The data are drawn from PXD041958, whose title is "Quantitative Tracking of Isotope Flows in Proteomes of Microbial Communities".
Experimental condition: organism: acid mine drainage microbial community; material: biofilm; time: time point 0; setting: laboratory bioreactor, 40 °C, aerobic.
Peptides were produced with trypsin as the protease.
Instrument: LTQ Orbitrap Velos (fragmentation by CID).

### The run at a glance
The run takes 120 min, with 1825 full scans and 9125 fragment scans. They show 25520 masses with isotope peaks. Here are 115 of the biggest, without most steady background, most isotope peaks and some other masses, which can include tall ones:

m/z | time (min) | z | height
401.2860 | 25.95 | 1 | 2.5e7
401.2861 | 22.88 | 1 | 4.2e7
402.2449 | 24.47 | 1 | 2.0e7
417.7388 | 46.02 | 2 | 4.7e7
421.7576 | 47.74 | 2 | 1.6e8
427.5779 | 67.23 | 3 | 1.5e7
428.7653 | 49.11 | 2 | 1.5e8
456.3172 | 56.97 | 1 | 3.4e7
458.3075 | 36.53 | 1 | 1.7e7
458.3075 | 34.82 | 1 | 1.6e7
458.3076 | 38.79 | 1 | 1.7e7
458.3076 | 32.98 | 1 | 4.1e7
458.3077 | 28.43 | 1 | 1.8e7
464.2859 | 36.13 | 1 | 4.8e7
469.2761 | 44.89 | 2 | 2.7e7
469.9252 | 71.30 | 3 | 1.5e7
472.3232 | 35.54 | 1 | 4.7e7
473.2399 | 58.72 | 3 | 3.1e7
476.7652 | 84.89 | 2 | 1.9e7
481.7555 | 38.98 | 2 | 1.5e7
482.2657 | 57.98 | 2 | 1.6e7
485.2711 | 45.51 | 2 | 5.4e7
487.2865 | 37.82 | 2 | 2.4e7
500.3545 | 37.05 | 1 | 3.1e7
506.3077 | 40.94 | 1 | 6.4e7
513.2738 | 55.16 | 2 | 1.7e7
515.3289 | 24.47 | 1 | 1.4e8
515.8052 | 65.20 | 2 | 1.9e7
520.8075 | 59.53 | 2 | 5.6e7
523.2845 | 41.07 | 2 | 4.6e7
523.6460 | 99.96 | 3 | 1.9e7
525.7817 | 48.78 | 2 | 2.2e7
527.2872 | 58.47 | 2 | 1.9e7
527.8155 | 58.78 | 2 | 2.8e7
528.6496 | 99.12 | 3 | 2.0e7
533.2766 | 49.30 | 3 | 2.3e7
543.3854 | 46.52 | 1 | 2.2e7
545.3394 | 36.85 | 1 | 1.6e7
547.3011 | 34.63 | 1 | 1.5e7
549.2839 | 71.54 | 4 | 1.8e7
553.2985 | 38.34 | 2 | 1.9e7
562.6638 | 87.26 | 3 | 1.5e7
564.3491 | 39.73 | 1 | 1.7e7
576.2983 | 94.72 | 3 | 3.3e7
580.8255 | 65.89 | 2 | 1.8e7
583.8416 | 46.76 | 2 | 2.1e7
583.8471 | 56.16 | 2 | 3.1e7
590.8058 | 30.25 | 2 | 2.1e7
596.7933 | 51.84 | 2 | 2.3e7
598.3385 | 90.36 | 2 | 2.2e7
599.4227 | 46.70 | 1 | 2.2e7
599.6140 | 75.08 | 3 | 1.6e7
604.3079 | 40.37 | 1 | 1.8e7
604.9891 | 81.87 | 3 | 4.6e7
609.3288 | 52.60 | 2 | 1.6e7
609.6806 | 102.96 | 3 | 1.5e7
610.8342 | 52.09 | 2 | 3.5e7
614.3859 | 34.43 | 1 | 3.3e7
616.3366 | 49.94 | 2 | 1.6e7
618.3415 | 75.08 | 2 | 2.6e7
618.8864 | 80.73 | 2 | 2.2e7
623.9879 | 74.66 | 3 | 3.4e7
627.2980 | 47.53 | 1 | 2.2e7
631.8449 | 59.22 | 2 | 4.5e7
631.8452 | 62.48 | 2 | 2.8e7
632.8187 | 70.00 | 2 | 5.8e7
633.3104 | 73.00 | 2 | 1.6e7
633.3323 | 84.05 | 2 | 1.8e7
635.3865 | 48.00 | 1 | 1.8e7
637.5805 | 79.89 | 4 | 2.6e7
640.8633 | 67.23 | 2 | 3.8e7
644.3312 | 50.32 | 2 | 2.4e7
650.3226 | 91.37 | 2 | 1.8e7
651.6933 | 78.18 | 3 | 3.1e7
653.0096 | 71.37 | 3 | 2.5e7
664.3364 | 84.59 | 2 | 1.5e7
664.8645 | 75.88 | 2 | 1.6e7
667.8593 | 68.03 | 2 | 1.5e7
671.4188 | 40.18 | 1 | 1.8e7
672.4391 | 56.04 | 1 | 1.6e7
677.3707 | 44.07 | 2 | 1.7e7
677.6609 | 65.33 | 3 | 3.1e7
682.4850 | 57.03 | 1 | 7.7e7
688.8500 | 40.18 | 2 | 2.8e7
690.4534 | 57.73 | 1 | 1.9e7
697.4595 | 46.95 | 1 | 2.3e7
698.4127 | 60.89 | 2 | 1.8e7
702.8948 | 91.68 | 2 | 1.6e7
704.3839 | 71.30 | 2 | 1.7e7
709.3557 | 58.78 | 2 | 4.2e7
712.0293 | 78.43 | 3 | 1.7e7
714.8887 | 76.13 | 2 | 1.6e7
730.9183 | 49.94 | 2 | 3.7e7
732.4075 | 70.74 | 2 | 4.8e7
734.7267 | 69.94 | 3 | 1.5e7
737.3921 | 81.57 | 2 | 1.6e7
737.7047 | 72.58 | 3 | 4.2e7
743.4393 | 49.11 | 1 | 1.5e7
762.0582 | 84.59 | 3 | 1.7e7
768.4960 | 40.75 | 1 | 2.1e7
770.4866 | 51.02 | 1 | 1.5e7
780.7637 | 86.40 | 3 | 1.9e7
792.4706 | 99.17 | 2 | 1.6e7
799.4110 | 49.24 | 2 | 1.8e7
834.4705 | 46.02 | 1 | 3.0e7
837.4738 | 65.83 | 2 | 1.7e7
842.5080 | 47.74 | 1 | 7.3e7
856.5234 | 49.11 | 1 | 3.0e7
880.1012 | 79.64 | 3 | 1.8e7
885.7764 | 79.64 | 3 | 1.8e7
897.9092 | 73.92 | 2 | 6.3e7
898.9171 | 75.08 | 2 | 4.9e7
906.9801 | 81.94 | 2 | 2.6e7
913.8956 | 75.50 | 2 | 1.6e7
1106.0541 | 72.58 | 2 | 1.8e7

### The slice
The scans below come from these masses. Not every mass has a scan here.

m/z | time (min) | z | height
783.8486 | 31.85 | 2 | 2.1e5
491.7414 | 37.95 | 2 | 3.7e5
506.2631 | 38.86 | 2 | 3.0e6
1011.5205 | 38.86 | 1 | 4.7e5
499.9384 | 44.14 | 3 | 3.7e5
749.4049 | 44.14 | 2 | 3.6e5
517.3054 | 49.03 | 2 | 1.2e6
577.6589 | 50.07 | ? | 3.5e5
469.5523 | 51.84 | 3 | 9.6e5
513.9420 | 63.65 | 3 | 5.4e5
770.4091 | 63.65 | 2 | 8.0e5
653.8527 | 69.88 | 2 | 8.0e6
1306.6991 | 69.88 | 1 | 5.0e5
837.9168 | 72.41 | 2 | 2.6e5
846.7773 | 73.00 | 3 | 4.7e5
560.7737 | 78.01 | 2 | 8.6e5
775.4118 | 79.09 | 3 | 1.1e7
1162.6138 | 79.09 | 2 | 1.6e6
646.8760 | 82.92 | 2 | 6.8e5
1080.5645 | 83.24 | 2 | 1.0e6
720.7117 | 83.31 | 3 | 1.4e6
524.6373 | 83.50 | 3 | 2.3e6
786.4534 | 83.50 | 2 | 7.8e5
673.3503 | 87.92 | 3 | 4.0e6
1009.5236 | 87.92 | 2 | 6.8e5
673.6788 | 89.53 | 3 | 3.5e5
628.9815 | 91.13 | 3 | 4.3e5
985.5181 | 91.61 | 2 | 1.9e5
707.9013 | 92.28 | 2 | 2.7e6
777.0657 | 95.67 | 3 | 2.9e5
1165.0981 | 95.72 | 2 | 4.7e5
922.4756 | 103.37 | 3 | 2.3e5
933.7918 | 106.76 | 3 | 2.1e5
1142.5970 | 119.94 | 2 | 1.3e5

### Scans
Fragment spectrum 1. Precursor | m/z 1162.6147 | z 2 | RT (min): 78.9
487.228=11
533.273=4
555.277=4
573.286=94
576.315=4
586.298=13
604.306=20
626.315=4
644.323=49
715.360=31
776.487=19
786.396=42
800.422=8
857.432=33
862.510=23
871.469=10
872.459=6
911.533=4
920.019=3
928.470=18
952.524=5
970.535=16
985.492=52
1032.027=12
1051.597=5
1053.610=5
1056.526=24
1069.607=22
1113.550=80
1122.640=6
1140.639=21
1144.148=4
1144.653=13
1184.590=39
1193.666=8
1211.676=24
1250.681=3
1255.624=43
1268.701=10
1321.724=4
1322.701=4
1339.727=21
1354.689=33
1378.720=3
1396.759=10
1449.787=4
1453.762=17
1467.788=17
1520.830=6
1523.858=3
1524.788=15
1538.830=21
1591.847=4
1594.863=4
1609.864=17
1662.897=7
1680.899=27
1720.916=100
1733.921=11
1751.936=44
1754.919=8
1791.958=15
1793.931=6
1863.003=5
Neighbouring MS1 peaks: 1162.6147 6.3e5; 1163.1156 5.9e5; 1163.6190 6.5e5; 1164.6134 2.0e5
Interpreted peaks: {"573.286": "y5+", "644.323": "y6+ +A", "715.360": "y7+ +A", "786.396": "y8+ +A", "857.432": "y9+ +A", "928.470": "y10+ +A", "985.492": "y11+ +G", "1056.526": "y12+ +A", "1113.550": "y13+ +G", "1184.590": "y14+ +A", "1255.624": "y15+ +A", "1354.689": "y16+ +V", "1453.762": "y17+ +V", "1524.788": "y18+ +A", "1720.916": "y20+ +PV", "1791.958": "y21+ +A", "1863.003": "y22+ +A", "533.273": "b6+", "604.306": "b7+ +A", "800.422": "b9+ +PV", "871.469": "b10+ +A", "970.535": "b11+ +V", "1069.607": "b12+ +V", "1140.639": "b13+ +A", "1211.676": "b14+ +A", "1268.701": "b15+ +G", "1339.727": "b16+ +A", "1396.759": "b17+ +G", "1467.788": "b18+ +A", "1538.830": "b19+ +A", "1609.864": "b20+ +A", "1680.899": "b21+ +A", "1751.936": "b22+ +A", "555.277": "y5-H2O+", "626.315": "y6-H2O+", "586.298": "b7-H2O+", "952.524": "b11-H2O+", "1051.597": "b12-H2O+", "1122.640": "b13-H2O+", "1193.666": "b14-H2O+", "1250.681": "b15-H2O+", "1321.724": "b16-H2O+", "1449.787": "b18-H2O+", "1520.830": "b19-H2O+", "1591.847": "b20-H2O+", "1662.897": "b21-H2O+", "1733.921": "b22-H2O+", "576.315": "a7+"}
Leading candidate: FGVSAAAPVAVVAAGAGAAAAAPAEEK
Posterior probability: 99%

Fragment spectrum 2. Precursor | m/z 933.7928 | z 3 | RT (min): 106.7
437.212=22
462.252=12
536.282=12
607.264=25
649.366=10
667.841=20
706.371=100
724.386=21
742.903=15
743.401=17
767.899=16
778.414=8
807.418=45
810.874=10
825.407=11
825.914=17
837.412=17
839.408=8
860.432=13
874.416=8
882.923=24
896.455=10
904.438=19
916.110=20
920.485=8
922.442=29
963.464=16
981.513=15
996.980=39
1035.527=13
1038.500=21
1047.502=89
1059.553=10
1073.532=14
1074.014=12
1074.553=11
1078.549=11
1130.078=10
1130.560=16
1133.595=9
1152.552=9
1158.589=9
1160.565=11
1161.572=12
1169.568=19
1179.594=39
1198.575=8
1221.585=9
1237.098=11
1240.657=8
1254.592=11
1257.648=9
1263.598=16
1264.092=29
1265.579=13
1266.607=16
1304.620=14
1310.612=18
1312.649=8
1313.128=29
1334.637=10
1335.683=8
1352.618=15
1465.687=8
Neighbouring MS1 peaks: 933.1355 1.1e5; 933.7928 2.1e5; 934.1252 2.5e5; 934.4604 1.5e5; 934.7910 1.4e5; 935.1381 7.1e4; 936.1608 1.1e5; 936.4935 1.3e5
Interpreted peaks: {"462.252": "y4+", "706.371": "y6+ +PF", "807.418": "y7+ +T", "1035.527": "y9+ +LD", "1265.579": "y11+ +DD", "1352.618": "y12+ +S", "1465.687": "y13+ +L", "536.282": "b5+", "1221.585": "b11+", "667.841": "b12++ +I", "724.386": "b13++ +L", "767.899": "b14++ +S", "825.407": "b15++ +D", "882.923": "b16++ +D", "996.980": "b18++ +LD", "1047.502": "b19++ +T", "1169.568": "b21++ +PF", "1263.598": "b23++ +GM", "1313.128": "b24++ +V", "904.438": "y8-H2O+", "1266.607": "y23-NH3++", "1334.637": "y24-H2O++", "1038.500": "b19-H2O++", "1160.565": "b21-H2O++", "1254.592": "b23-H2O++", "825.914": "b15++ iso1", "1264.092": "b23++ iso1"}
Leading candidate: LHGVESPSDWLILSDDLDTPFGMVR
Posterior probability: 99%

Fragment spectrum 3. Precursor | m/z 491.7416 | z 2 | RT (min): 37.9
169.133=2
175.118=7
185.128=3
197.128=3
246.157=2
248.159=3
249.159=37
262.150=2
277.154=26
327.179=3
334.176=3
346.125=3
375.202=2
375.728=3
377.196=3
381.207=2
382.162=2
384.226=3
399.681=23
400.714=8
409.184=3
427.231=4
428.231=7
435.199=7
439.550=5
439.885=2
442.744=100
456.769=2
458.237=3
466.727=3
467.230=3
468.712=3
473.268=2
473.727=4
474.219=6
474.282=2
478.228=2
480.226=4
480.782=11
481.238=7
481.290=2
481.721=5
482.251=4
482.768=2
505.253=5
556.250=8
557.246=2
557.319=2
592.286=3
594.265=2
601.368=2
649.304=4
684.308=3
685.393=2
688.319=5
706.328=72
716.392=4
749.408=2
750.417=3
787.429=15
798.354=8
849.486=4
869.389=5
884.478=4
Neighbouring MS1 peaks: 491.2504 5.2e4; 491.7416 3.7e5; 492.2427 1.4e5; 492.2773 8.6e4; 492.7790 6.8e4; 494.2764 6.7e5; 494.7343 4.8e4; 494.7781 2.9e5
Interpreted peaks: {"175.118": "y1+ +R", "246.157": "y2+ +A", "377.196": "y3+ +M", "505.253": "y5+ +GA", "592.286": "y6+ +S", "649.304": "y7+ +G", "706.328": "y8+ +G", "869.389": "y9+ +Y", "435.199": "y9++", "277.154": "b2+ +IY", "334.176": "b3+ +G", "478.228": "b5+ +GS", "688.319": "y8-H2O+", "249.159": "a2+"}
Leading candidate: IYGGSGAMAR
Posterior probability: 98%

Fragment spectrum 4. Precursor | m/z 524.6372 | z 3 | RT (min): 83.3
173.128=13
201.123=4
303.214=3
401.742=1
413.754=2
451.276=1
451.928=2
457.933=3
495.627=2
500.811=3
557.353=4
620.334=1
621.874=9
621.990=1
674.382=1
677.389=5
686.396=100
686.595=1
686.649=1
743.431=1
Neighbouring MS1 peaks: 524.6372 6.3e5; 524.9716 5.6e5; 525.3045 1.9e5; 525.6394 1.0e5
Interpreted peaks: {"303.214": "y2+ +KR", "674.382": "y5+ +ELE", "401.742": "y6++ +K", "451.276": "y7++ +V", "500.811": "y8++ +V", "557.353": "y9++ +L", "621.874": "y10++ +E", "686.396": "y11++ +E", "457.933": "y11+++", "495.627": "y12+++ +I", "201.123": "b2+ +SI", "677.389": "y11-H2O++", "173.128": "a2+"}
Leading candidate: SIEELVVKELEKR
Posterior probability: 99%

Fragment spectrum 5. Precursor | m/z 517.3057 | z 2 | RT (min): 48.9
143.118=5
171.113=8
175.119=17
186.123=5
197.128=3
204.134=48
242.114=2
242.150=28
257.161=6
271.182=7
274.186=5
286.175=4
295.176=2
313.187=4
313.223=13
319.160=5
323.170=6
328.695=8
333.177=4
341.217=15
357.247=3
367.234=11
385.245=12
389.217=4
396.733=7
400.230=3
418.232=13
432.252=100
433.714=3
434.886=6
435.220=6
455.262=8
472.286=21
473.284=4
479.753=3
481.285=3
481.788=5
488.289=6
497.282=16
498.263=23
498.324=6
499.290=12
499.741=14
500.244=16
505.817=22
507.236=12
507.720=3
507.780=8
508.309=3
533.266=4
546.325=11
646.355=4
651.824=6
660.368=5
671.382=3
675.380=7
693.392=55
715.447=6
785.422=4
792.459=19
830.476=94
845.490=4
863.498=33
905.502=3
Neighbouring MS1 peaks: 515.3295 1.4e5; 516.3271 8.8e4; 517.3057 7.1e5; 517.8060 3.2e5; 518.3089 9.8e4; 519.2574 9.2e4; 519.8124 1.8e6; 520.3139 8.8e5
Interpreted peaks: {"204.134": "y2+ +GK", "319.160": "y3+ +D", "418.232": "y4+ +V", "546.325": "y5+ +K", "693.392": "y6+ +F", "792.459": "y7+ +V", "396.733": "y7++", "863.498": "y8+ +A", "432.252": "y8++", "481.788": "y9++ +V", "171.113": "b2+ +AV", "242.150": "b3+ +A", "341.217": "b4+ +V", "488.289": "b5+ +F", "715.447": "b7+ +KV", "830.476": "b8+ +D", "186.123": "y2-H2O+", "675.380": "y6-H2O+", "845.490": "y8-H2O+", "143.118": "a2+", "313.223": "a4+"}
Leading candidate: AVAVFKVDGK
Posterior probability: 99%

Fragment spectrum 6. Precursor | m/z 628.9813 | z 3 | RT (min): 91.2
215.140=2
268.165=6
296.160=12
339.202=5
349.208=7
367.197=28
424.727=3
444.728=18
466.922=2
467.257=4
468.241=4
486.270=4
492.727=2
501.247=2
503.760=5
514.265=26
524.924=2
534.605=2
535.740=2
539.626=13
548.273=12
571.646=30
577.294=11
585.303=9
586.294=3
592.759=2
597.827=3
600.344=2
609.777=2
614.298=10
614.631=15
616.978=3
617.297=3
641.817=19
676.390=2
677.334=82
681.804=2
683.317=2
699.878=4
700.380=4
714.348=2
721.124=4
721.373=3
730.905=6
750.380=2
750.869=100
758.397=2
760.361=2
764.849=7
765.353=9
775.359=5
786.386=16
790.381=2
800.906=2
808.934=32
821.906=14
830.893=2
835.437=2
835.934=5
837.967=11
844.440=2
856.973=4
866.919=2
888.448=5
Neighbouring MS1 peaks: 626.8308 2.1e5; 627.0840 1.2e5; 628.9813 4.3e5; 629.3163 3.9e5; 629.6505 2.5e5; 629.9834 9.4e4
Interpreted peaks: {"424.727": "y7++", "468.241": "y8++ +S", "503.760": "y9++ +A", "577.294": "y10++ +F", "641.817": "y11++ +Q[Deamidated]", "677.334": "y12++ +A", "750.869": "y13++ +F", "786.386": "y14++ +A", "821.906": "y15++ +A", "548.273": "y15+++", "296.160": "b3-H2O+", "367.197": "b4-H2O+", "514.265": "b5-H2O+", "585.303": "b6-H2O+", "714.348": "b7-H2O+", "215.140": "a2+"}
Leading candidate: ELAAFAQ[Deamidated]FASDLDKTTR
Posterior probability: 99%

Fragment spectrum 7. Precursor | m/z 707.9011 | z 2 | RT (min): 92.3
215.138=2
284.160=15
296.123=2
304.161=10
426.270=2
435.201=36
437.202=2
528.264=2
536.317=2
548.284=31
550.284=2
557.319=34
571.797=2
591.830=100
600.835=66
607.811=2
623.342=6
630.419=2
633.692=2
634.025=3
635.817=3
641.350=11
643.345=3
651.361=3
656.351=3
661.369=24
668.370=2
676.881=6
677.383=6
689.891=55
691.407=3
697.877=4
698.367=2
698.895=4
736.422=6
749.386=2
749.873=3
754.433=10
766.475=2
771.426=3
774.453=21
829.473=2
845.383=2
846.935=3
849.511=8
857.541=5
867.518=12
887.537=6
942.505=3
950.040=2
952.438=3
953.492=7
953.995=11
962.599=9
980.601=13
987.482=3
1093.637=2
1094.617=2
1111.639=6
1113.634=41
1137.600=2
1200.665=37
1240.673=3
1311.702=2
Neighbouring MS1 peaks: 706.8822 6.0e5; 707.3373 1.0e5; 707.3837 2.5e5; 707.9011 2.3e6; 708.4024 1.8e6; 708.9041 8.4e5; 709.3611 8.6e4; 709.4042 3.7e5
Interpreted peaks: {"304.161": "y2+ +ER", "435.201": "y3+ +M", "548.284": "y4+ +L", "661.369": "y5+ +L", "774.453": "y6+ +L", "887.537": "y7+ +I", "1113.634": "y9+ +PE", "557.319": "y9++", "1200.665": "y10+ +S", "600.835": "y10++", "651.361": "y11++ +T", "215.138": "b2+ +LT", "528.264": "b5+ +SPE", "641.350": "b6+ +I", "754.433": "b7+ +L", "867.518": "b8+ +L", "980.601": "b9+ +L", "1111.639": "b10+ +M", "1240.673": "b11+ +E", "591.830": "y10-H2O++", "284.160": "b3-H2O+", "623.342": "b6-H2O+", "736.422": "b7-H2O+", "849.511": "b8-H2O+", "962.599": "b9-H2O+", "1093.637": "b10-H2O+", "698.895": "parent-H2O++"}
Leading candidate: LTSPEILLLMER
Posterior probability: 99%

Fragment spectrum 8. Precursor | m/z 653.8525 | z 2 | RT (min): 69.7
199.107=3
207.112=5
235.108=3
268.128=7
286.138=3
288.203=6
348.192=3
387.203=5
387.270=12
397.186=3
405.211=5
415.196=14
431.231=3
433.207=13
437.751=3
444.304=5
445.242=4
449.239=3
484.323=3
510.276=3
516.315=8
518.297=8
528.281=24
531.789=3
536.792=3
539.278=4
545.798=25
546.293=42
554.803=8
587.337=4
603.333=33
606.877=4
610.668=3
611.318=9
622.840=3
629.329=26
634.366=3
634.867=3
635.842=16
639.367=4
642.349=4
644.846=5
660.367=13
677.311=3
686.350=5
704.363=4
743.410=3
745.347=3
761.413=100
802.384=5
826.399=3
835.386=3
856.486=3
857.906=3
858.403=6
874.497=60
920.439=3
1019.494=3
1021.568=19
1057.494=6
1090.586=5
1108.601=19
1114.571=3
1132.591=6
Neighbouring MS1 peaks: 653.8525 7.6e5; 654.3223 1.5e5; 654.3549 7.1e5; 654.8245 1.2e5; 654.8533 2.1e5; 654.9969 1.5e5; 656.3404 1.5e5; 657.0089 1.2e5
Interpreted peaks: {"288.203": "y2+ +IR", "387.270": "y3+ +V", "516.315": "y4+ +E", "660.367": "y6+ +GS", "761.413": "y7+ +T", "874.497": "y8+ +L", "437.751": "y8++", "1021.568": "y9+ +F", "1108.601": "y10+ +S", "554.803": "y10++", "603.333": "y11++ +P", "199.107": "b2+ +TP", "286.138": "b3+ +S", "433.207": "b4+ +F", "546.293": "b5+ +L", "704.363": "b7+ +TG", "920.439": "b9+ +SE", "1019.494": "b10+ +V", "1132.591": "b11+ +I", "642.349": "y6-H2O+", "743.410": "y7-H2O+", "856.486": "y8-H2O+", "1090.586": "y10-H2O+", "545.798": "y10-H2O++", "268.128": "b3-H2O+", "415.196": "b4-H2O+", "528.281": "b5-H2O+", "629.329": "b6-H2O+", "686.350": "b7-H2O+", "1114.571": "b11-H2O+", "405.211": "a4+", "518.297": "a5+", "644.846": "parent-H2O++", "207.112": "int(SF-CO)", "235.108": "int(SF)", "348.192": "int(SFL)", "445.242": "int(PSFL)", "449.239": "int(SFLT)"}
Leading candidate: TPSFLTGSEVIR
Posterior probability: 99%

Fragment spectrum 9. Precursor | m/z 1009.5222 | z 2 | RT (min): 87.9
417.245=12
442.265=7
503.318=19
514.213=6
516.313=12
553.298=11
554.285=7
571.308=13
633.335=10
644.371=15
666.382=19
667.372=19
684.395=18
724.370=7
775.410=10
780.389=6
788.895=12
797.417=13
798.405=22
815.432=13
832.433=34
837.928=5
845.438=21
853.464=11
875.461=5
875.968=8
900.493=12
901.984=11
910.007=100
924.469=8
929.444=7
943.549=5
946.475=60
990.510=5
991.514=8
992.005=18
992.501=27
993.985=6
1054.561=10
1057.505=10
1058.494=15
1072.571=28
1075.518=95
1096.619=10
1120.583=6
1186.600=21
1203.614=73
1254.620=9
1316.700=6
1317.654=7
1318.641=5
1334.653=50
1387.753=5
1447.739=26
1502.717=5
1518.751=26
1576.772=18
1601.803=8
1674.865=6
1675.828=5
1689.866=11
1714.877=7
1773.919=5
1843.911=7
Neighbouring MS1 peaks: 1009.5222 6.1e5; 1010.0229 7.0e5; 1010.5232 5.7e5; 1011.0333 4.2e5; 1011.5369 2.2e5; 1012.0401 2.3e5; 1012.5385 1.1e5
Interpreted peaks: {"417.245": "y3+ +IER", "516.313": "y4+ +V", "644.371": "y5+ +Q", "775.410": "y6+ +M", "832.433": "y7+ +G", "946.475": "y8+ +N", "1075.518": "y9+ +E", "1203.614": "y10+ +K", "1334.653": "y11+ +M", "1447.739": "y12+ +L", "724.370": "y12++", "1576.772": "y13+ +E", "788.895": "y13++", "1689.866": "y14+ +I", "845.438": "y14++", "901.984": "y15++ +I", "442.265": "b4+", "571.308": "b5+ +E", "684.395": "b6+ +L", "815.432": "b7+ +M", "1072.571": "b9+ +KE", "1186.600": "b10+ +N", "1502.717": "b13+ +GMQ", "1601.803": "b14+ +V", "1714.877": "b15+ +I", "1843.911": "b16+ +E", "929.444": "y8-NH3+", "1057.505": "y9-H2O+", "1058.494": "y9-NH3+", "553.298": "b5-H2O+", "554.285": "b5-NH3+", "666.382": "b6-H2O+", "667.372": "b6-NH3+", "797.417": "b7-H2O+", "798.405": "b7-NH3+", "1054.561": "b9-H2O+"}
Leading candidate: NTIIELMKENGMQVIER
Posterior probability: 99%

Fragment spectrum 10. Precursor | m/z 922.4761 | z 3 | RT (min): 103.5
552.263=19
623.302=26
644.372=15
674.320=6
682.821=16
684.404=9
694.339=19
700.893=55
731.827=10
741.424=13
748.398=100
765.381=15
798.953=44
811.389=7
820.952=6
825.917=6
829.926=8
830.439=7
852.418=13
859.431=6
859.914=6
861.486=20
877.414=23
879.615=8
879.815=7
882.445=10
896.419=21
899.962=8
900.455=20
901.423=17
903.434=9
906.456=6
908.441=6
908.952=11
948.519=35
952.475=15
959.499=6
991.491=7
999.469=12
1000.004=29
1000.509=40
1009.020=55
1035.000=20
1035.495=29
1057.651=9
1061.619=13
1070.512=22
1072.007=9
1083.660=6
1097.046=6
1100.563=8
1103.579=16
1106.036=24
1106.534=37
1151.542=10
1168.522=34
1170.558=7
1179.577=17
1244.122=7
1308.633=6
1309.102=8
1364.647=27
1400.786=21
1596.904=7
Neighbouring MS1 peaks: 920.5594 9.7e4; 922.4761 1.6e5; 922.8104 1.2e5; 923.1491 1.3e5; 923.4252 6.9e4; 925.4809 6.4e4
Interpreted peaks: {"748.398": "y6+", "861.486": "y7+ +L", "948.519": "y8+ +S", "1400.786": "y12+", "700.893": "y12++", "1596.904": "y14+ +PV", "798.953": "y14++", "1168.522": "b10+", "1364.647": "b12+ +PV", "682.821": "b12++", "852.418": "b15++ +PEL", "908.952": "b16++ +L", "952.475": "b17++ +S", "1009.020": "b18++ +L", "741.424": "y13-H2O++", "674.320": "b12-NH3++", "899.962": "b16-H2O++", "900.455": "b16-NH3++", "1000.004": "b18-H2O++", "1000.509": "b18-NH3++", "1106.036": "b20-H2O++", "1106.534": "b20-NH3++"}
Leading candidate: TQHQTNETEVPVPELLSLPDTLFR via the M+1 peak
Posterior probability: 90%

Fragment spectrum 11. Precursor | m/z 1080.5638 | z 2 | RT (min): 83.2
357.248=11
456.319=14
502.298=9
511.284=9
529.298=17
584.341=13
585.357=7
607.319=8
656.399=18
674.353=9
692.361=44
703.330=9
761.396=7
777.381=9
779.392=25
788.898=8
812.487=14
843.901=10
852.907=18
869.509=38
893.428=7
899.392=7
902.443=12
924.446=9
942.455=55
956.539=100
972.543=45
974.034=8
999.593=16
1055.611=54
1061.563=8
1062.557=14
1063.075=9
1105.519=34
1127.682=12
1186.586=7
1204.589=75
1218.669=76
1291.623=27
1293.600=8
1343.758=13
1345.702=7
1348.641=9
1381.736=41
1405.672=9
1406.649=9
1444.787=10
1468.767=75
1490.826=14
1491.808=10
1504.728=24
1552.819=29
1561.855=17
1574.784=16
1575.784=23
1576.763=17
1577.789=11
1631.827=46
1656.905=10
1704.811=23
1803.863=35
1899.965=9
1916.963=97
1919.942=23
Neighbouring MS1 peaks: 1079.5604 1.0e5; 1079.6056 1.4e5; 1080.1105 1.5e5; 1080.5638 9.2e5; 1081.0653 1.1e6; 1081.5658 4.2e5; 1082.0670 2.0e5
Interpreted peaks: {"357.248": "y3+ +LPK", "456.319": "y4+ +V", "585.357": "y5+ +E", "656.399": "y6+ +A", "812.487": "y8+ +GV", "869.509": "y9+ +G", "956.539": "y10+ +S", "1055.611": "y11+ +V", "1218.669": "y12+ +Y", "1381.736": "y13+ +Y", "1468.767": "y14+ +S", "1631.827": "y15+ +Y", "529.298": "b5+", "692.361": "b6+ +Y", "779.392": "b7+ +S", "942.455": "b8+ +Y", "1105.519": "b9+ +Y", "1204.589": "b10+ +V", "1291.623": "b11+ +S", "1348.641": "b12+ +G", "1405.672": "b13+ +G", "703.330": "b13++", "1504.728": "b14+ +V", "1575.784": "b15+ +A", "1704.811": "b16+ +E", "852.907": "b16++", "1803.863": "b17+ +V", "902.443": "b17++", "1916.963": "b18+ +L", "511.284": "b5-H2O+", "674.353": "b6-H2O+", "924.446": "b8-H2O+", "1186.586": "b10-H2O+", "843.901": "b16-H2O++", "893.428": "b17-H2O++"}
Leading candidate: KGETLYSYYVSGGVAEVLPK
Posterior probability: 99%

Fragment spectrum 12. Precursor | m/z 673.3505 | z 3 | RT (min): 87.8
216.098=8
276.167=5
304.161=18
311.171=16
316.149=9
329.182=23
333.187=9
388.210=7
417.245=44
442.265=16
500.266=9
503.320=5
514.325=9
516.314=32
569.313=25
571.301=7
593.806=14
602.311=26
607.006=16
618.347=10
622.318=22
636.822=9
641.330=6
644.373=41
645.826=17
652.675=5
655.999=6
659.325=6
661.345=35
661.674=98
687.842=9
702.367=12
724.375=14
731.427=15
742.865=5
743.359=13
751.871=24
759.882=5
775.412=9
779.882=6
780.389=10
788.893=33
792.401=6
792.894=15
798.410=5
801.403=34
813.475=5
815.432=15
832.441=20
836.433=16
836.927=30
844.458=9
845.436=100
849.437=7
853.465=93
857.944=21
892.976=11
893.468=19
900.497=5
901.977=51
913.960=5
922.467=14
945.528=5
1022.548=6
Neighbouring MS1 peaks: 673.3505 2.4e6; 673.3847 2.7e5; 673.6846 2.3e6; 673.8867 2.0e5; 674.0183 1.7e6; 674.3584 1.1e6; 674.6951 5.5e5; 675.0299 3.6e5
Same neutral mass as scan 9, at another charge and at about the same time. Shared peaks include that scan's y4+, y5+, y6+, y7+, y12++, y13++, y14++ and y15++.
Interpreted peaks: {"304.161": "y2+ +ER", "417.245": "y3+ +I", "516.314": "y4+ +V", "644.373": "y5+ +Q", "775.412": "y6+ +M", "388.210": "y6++", "832.441": "y7+ +G", "602.311": "y10++ +KEN", "724.375": "y12++ +LM", "788.893": "y13++ +E", "845.436": "y14++ +I", "901.977": "y15++ +I", "216.098": "b2+ +NT", "329.182": "b3+ +I", "442.265": "b4+ +I", "815.432": "b7+ +ELM", "593.806": "b10++ +KEN", "622.318": "b11++ +G", "687.842": "b12++ +M", "751.871": "b13++ +Q", "801.403": "b14++ +V", "857.944": "b15++ +I", "922.467": "b16++ +E", "779.882": "y13-H2O++", "836.433": "y14-H2O++", "836.927": "y14-NH3++", "892.976": "y15-H2O++", "893.468": "y15-NH3++", "311.171": "b3-H2O+", "798.410": "b7-NH3+", "742.865": "b13-H2O++", "743.359": "b13-NH3++", "792.401": "b14-H2O++", "792.894": "b14-NH3++", "849.437": "b15-NH3++", "913.960": "b16-NH3++", "780.389": "y13-H2O++ iso1"}
Leading candidate: NTIIELMKENGMQVIER
Posterior probability: 99%

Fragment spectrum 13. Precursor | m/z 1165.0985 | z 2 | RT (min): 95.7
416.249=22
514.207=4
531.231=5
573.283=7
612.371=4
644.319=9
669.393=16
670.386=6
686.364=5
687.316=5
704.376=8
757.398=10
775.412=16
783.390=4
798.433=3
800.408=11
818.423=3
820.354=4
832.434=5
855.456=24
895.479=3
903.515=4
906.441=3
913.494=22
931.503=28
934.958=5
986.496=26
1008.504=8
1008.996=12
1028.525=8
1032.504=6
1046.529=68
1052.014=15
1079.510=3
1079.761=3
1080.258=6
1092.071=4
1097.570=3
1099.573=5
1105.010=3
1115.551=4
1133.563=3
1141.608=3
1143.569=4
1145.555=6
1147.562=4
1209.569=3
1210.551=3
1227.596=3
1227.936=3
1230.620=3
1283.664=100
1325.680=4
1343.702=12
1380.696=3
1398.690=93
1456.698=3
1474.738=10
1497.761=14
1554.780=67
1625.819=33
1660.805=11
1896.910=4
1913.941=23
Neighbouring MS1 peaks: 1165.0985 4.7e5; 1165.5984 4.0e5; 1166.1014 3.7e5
Interpreted peaks: {"416.249": "y4+", "612.371": "y6+ +PV", "669.393": "y7+ +G", "798.433": "y8+ +E", "855.456": "y9+ +G", "986.496": "y10+ +M", "1099.573": "y11+ +I", "1283.664": "y13+ +PS", "1398.690": "y14+ +D", "1497.761": "y15+ +V", "1554.780": "y16+ +G", "1625.819": "y17+ +A", "934.958": "y19++ +GW", "1008.504": "y20++ +F", "1052.014": "y21++ +S", "704.376": "b6+", "775.412": "b7+ +A", "832.434": "b8+ +G", "931.503": "b9+ +V", "1046.529": "b10+ +D", "1230.620": "b12+ +PS", "1343.702": "b13+ +I", "1474.738": "b14+ +M", "1660.805": "b16+ +GE", "1913.941": "b19+ +GPV", "686.364": "b6-H2O+", "757.398": "b7-H2O+", "913.494": "b9-H2O+", "1028.525": "b10-H2O+", "1325.680": "b13-H2O+"}
Leading candidate: ILSFGWAGVDPSIMGEGPVPATK
Posterior probability: 99%

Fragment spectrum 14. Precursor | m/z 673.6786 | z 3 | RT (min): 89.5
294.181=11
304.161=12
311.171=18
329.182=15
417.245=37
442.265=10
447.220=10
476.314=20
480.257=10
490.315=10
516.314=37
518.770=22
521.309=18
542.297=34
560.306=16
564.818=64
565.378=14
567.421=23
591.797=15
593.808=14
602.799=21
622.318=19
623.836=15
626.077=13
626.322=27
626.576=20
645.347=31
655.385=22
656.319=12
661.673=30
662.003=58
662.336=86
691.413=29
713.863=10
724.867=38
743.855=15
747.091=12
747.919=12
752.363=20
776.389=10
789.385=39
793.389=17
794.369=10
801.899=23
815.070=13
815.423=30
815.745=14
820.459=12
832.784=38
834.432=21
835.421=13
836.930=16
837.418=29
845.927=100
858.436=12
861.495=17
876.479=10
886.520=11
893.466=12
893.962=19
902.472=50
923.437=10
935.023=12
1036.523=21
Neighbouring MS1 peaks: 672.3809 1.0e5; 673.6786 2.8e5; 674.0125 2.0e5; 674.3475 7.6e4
Relative to scan 9, the neutral mass is about 0.98 Da heavier. Shared peaks include scan 9's b4+, b7+, y3+ and y4+. Moved by the same mass, divided by the ion's charge: scan 9's y5+ to 645.347, y6+ to 776.389, y12++ to 724.867, y13++ to 789.385, y14++ to 845.927.
Interpreted peaks: {"304.161": "y2+ +ER", "417.245": "y3+ +I", "516.314": "y4+ +V", "645.347": "y5+ +Q[Deamidated]", "776.389": "y6+ +M", "602.799": "y10++", "724.867": "y12++ +LM", "789.385": "y13++ +E", "845.927": "y14++ +I", "902.472": "y15++ +I", "329.182": "b3+ +NTI", "442.265": "b4+ +I", "815.423": "b7+ +ELM", "593.808": "b10++ +KEN", "622.318": "b11++ +G", "752.363": "b13++ +MQ[Deamidated]", "801.899": "b14++ +V", "858.436": "b15++ +I", "836.930": "y14-H2O++", "837.418": "y14-NH3++", "893.466": "y15-H2O++", "893.962": "y15-NH3++", "311.171": "b3-H2O+", "743.855": "b13-NH3++", "793.389": "b14-NH3++"}
Leading candidate: NTIIELMKENGMQ[Deamidated]VIER
Posterior probability: 98%

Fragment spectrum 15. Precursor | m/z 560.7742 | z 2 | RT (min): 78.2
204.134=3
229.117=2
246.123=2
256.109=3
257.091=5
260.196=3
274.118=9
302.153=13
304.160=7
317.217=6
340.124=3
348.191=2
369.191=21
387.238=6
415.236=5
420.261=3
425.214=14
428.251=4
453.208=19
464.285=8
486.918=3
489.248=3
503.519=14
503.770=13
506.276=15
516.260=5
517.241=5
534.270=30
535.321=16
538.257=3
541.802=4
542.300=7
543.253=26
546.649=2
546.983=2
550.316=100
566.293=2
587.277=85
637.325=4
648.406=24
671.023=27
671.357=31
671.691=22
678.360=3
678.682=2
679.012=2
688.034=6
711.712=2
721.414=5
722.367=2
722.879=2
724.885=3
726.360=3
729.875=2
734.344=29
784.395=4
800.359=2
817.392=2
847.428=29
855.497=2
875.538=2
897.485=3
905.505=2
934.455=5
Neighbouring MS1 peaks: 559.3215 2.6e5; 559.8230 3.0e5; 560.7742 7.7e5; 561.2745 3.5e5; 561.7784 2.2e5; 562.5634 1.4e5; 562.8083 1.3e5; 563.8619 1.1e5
Interpreted peaks: {"304.160": "y2+ +ER", "587.277": "y5+ +PGE", "734.344": "y6+ +F", "847.428": "y7+ +L", "934.455": "y8+ +S", "274.118": "b2+ +WS", "534.270": "b4+ +LF", "817.392": "b7+ +PGE", "256.109": "b2-H2O+", "369.191": "b3-H2O+", "516.260": "b4-H2O+", "246.123": "a2+", "506.276": "a4+", "348.191": "int(SLF)", "415.236": "int(LFPG)"}
Leading candidate: WSLFPGEER
Posterior probability: 99%

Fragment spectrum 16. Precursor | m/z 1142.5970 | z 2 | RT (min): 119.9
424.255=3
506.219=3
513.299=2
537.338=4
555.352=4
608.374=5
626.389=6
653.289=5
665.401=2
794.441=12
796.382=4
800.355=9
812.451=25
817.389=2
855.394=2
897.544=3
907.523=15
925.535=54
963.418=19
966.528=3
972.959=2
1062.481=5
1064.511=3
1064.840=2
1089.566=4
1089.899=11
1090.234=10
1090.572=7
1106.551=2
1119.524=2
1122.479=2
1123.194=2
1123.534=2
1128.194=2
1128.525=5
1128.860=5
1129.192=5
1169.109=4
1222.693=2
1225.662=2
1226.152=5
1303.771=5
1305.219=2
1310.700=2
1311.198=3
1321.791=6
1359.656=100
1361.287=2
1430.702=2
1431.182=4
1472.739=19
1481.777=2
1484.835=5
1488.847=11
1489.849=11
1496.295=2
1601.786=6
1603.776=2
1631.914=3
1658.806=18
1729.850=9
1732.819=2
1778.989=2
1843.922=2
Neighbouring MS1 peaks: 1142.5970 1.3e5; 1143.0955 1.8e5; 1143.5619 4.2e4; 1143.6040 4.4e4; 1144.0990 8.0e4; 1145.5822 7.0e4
Interpreted peaks: {"506.219": "y4+", "653.289": "y5+ +F", "800.355": "y6+ +F", "963.418": "y7+ +Y", "1062.481": "y8+ +V", "1359.656": "y11+ +PLS", "1472.739": "y12+ +I", "1601.786": "y13+ +E", "1658.806": "y14+ +G", "1729.850": "y15+ +A", "555.352": "b6+", "626.389": "b7+ +A", "812.451": "b9+ +GE", "925.535": "b10+ +I", "1222.693": "b13+ +PLS", "1321.791": "b14+ +V", "1484.835": "b15+ +Y", "1631.914": "b16+ +F", "1778.989": "b17+ +F", "1090.572": "y20-NH3++", "424.255": "b5-H2O+", "537.338": "b6-H2O+", "608.374": "b7-H2O+", "665.401": "b8-H2O+", "794.441": "b9-H2O+", "907.523": "b10-H2O+", "1303.771": "b14-H2O+", "897.544": "a10+"}
Leading candidate: SALGLIAGEIPLSVYFFN[Deamidated]ESR
Posterior probability: 95%

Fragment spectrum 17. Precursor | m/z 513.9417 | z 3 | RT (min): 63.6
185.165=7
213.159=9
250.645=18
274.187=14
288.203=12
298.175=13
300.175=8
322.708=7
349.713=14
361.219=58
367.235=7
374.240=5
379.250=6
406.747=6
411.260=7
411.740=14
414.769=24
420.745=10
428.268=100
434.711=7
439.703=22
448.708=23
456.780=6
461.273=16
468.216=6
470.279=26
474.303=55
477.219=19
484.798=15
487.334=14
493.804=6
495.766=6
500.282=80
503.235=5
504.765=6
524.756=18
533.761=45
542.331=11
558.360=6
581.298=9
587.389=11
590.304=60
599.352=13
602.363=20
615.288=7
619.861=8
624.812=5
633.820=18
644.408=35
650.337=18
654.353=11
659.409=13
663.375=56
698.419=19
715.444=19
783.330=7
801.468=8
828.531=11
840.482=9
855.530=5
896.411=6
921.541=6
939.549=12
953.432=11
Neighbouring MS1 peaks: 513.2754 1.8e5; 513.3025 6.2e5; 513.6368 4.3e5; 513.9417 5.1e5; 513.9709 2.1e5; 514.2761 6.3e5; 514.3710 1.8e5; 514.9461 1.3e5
Interpreted peaks: {"274.187": "y2+ +VR", "361.219": "y3+ +S", "474.303": "y4+ +L", "587.389": "y5+ +I", "644.408": "y6+ +G", "322.708": "y6++", "379.250": "y7++ +I", "783.330": "b7+", "896.411": "b8+ +I", "448.708": "b8++", "953.432": "b9+ +G", "477.219": "b9++", "533.761": "b10++ +I", "590.304": "b11++ +L", "633.820": "b12++ +S", "456.780": "y9-NH3++", "439.703": "b8-H2O++", "468.216": "b9-H2O++", "524.756": "b10-H2O++", "581.298": "b11-H2O++", "624.812": "b12-H2O++"}
Leading candidate: NETHEATIGILSVR
Posterior probability: 90%

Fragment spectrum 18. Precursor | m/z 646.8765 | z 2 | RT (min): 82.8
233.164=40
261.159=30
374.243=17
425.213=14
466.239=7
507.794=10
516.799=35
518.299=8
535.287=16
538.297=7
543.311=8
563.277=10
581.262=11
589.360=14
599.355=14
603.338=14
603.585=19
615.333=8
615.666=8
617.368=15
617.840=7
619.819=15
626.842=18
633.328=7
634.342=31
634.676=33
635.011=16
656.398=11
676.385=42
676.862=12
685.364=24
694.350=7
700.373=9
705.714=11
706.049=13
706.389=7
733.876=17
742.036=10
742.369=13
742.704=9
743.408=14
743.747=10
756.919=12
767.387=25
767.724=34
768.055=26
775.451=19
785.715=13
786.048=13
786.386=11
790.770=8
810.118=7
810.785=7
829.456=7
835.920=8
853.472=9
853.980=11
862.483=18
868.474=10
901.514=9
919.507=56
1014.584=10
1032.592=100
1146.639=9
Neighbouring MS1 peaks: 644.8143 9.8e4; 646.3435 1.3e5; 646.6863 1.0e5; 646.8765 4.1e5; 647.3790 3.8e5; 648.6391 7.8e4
Interpreted peaks: {"589.360": "y5+", "676.385": "y6+ +S", "775.451": "y7+ +V", "862.483": "y8+ +S", "919.507": "y9+ +G", "1032.592": "y10+ +L", "516.799": "y10++", "261.159": "b2+ +FI", "374.243": "b3+ +L", "518.299": "b5+ +GS", "617.368": "b6+ +V", "1146.639": "b11+", "1014.584": "y10-H2O+", "507.794": "y10-H2O++", "599.355": "b6-H2O+", "233.164": "a2+"}
Leading candidate: FILGSVSSELIK
Posterior probability: 99%

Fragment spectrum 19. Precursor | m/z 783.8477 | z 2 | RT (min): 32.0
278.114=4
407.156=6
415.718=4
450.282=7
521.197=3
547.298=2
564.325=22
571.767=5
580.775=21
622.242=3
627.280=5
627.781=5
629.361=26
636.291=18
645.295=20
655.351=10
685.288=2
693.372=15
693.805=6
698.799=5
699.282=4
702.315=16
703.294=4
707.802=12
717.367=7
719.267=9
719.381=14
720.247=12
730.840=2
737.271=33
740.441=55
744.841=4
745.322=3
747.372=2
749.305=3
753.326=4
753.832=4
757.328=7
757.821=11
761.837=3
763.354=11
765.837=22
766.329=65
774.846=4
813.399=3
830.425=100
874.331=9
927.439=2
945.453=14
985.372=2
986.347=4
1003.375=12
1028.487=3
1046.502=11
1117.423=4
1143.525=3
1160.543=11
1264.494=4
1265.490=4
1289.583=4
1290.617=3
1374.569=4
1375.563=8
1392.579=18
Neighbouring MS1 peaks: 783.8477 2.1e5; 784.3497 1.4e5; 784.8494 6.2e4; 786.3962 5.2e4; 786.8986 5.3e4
Interpreted peaks: {"450.282": "y3+ +FKR", "564.325": "y4+ +N", "693.372": "y5+ +E", "830.425": "y6+ +H", "415.718": "y6++", "945.453": "y7+ +D", "1046.502": "y8+ +T", "1160.543": "y9+ +N", "580.775": "y9++", "1289.583": "y10+ +E", "645.295": "y10++", "702.315": "y11++ +N", "278.114": "b2+ +YN", "407.156": "b3+ +E", "521.197": "b4+ +N", "622.242": "b5+ +T", "737.271": "b6+ +D", "874.331": "b7+ +H", "1003.375": "b8+ +E", "1117.423": "b9+ +N", "1264.494": "b10+ +F", "1392.579": "b11+ +K", "547.298": "y4-NH3+", "813.399": "y6-NH3+", "927.439": "y7-H2O+", "1028.487": "y8-H2O+", "1143.525": "y9-NH3+", "571.767": "y9-H2O++", "636.291": "y10-H2O++", "693.805": "y11-NH3++", "719.267": "b6-H2O+", "720.247": "b6-NH3+", "985.372": "b8-H2O+", "986.347": "b8-NH3+", "1374.569": "b11-H2O+", "1375.563": "b11-NH3+", "774.846": "parent-H2O++", "1265.490": "b10+ iso1"}
Leading candidate: YNENTDHENFKR
Posterior probability: 99%

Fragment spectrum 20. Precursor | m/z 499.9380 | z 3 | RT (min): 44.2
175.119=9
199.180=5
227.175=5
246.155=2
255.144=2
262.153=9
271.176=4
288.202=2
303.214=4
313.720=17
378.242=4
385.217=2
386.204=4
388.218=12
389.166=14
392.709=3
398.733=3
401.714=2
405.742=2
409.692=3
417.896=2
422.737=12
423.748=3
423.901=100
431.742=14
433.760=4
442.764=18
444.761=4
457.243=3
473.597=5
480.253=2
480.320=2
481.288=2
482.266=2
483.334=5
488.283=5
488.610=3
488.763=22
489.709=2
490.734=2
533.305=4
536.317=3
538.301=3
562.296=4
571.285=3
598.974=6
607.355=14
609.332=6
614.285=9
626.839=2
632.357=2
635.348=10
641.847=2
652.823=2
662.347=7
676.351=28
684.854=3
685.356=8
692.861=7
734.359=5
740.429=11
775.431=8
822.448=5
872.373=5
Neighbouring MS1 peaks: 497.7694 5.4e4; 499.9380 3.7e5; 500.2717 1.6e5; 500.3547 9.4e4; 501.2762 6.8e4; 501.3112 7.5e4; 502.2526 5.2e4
Interpreted peaks: {"313.720": "y5++", "378.242": "y6++ +E", "442.764": "y7++ +E", "635.348": "y11++", "423.901": "y11+++", "692.861": "y12++ +D", "614.285": "b6+", "872.373": "b8+ +EE", "571.285": "b10++ +LR", "676.351": "b12++ +PI", "433.760": "y7-H2O++", "626.839": "y11-NH3++"}
Leading candidate: LDGRGDEELRPIK
Posterior probability: 99%

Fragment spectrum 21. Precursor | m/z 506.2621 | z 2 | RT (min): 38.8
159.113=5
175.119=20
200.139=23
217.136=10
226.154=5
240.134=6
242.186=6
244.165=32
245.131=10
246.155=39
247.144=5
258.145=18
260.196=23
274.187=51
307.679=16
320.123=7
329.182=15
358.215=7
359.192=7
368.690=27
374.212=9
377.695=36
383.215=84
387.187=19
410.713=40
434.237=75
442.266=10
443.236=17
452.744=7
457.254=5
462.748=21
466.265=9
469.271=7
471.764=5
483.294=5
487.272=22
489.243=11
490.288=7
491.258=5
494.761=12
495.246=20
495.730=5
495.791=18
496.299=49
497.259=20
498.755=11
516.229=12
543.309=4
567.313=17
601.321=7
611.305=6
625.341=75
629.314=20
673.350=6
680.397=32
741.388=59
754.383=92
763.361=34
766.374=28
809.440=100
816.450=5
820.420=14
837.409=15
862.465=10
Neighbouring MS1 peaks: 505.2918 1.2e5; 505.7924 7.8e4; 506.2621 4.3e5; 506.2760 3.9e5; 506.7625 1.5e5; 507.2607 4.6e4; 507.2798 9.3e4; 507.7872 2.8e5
Interpreted peaks: {"175.119": "y1+ +R", "246.155": "y2+ +A", "383.215": "y3+ +H", "496.299": "y4+ +I", "625.341": "y5+ +E", "754.383": "y6+ +E", "377.695": "y6++", "434.237": "y7++ +I", "462.748": "y8++ +G", "258.145": "b3+ +SGI", "387.187": "b4+ +E", "516.229": "b5+ +E", "629.314": "b6+ +I", "766.374": "b7+ +H", "837.409": "b8+ +A", "368.690": "y6-H2O++", "240.134": "b3-H2O+", "611.305": "b6-H2O+", "359.192": "a4+", "601.321": "a6+", "497.259": "parent-H2O++"}
Leading candidate: SGIEEIHAR
Posterior probability: 99%

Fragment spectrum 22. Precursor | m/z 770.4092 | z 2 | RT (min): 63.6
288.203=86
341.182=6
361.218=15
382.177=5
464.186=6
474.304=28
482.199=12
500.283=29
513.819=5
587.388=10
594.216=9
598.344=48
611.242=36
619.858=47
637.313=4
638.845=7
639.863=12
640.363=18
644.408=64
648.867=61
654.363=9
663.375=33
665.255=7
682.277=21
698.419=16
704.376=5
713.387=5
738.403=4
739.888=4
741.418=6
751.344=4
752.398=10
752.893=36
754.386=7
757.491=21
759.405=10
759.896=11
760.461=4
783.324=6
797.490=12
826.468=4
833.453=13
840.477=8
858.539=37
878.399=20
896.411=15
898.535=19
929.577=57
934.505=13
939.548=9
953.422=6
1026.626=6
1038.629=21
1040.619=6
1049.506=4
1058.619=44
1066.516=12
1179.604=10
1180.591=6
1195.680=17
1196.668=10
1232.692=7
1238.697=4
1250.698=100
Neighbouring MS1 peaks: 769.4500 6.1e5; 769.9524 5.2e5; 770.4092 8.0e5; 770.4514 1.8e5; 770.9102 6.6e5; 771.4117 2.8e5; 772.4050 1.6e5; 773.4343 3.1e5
The same neutral mass as scan 17, at another charge and at about the same time. The peaks in common include scan 17's b7+, b8+, b9+, y3+, y4+, y5+ and y6+.
Interpreted peaks: {"361.218": "y3+ +SVR", "474.304": "y4+ +L", "587.388": "y5+ +I", "644.408": "y6+ +G", "757.491": "y7+ +I", "858.539": "y8+ +T", "929.577": "y9+ +A", "1058.619": "y10+ +E", "1195.680": "y11+ +H", "598.344": "y11++", "648.867": "y12++ +T", "713.387": "y13++ +E", "482.199": "b4+", "611.242": "b5+ +E", "682.277": "b6+ +A", "783.324": "b7+ +T", "896.411": "b8+ +I", "953.422": "b9+ +G", "1066.516": "b10+ +I", "1179.604": "b11+ +L", "639.863": "y12-H2O++", "704.376": "y13-H2O++", "464.186": "b4-H2O+", "594.216": "b5-NH3+", "665.255": "b6-NH3+", "878.399": "b8-H2O+", "640.363": "y12-H2O++ iso1"}
Leading candidate: NETHEATIGILSVR
Posterior probability: 99%

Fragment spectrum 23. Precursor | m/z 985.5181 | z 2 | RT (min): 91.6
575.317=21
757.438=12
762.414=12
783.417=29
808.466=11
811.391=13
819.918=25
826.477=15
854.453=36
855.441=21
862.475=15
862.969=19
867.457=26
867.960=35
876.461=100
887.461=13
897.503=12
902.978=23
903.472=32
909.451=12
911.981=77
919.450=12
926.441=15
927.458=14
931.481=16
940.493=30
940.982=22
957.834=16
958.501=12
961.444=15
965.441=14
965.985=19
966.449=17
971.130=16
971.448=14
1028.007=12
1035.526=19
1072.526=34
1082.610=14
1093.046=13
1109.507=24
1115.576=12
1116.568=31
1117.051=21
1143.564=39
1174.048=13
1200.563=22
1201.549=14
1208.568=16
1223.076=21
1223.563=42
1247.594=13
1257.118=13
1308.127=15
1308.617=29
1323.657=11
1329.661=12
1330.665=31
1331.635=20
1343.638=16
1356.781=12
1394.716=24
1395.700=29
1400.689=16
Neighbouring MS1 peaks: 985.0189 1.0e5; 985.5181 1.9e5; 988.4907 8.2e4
Interpreted peaks: nothing assigned
Leading candidate: none found

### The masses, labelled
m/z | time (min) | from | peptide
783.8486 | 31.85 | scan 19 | YNENTDHENFKR
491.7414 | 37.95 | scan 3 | IYGGSGAMAR
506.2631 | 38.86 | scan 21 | SGIEEIHAR
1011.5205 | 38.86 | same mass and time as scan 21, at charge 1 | SGIEEIHAR
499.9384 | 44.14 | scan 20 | LDGRGDEELRPIK
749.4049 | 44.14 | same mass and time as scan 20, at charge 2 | LDGRGDEELRPIK
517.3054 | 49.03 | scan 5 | AVAVFKVDGK
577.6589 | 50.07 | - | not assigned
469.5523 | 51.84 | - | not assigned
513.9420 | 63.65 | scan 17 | NETHEATIGILSVR
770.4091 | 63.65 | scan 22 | NETHEATIGILSVR
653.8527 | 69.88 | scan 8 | TPSFLTGSEVIR
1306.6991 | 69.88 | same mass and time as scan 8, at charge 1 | TPSFLTGSEVIR
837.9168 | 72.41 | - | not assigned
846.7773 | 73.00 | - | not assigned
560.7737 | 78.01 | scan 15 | WSLFPGEER
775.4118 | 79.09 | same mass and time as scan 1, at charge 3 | FGVSAAAPVAVVAAGAGAAAAAPAEEK
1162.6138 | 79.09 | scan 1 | FGVSAAAPVAVVAAGAGAAAAAPAEEK
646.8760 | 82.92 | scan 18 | FILGSVSSELIK
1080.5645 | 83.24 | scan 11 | KGETLYSYYVSGGVAEVLPK
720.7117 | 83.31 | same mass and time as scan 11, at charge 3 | KGETLYSYYVSGGVAEVLPK
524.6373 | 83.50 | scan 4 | SIEELVVKELEKR
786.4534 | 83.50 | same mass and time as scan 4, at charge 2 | SIEELVVKELEKR
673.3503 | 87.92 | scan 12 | NTIIELMKENGMQVIER
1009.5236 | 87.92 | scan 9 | NTIIELMKENGMQVIER
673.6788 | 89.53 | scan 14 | NTIIELMKENGMQ[Deamidated]VIER
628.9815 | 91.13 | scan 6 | ELAAFAQ[Deamidated]FASDLDKTTR
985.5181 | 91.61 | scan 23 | not assigned
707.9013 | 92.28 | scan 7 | LTSPEILLLMER
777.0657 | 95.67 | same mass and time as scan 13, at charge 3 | ILSFGWAGVDPSIMGEGPVPATK
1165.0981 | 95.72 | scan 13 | ILSFGWAGVDPSIMGEGPVPATK
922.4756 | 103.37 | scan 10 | TQHQTNETEVPVPELLSLPDTLFR via the M+1 peak
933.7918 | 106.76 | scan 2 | LHGVESPSDWLILSDDLDTPFGMVR
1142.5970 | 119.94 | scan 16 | SALGLIAGEIPLSVYFFN[Deamidated]ESR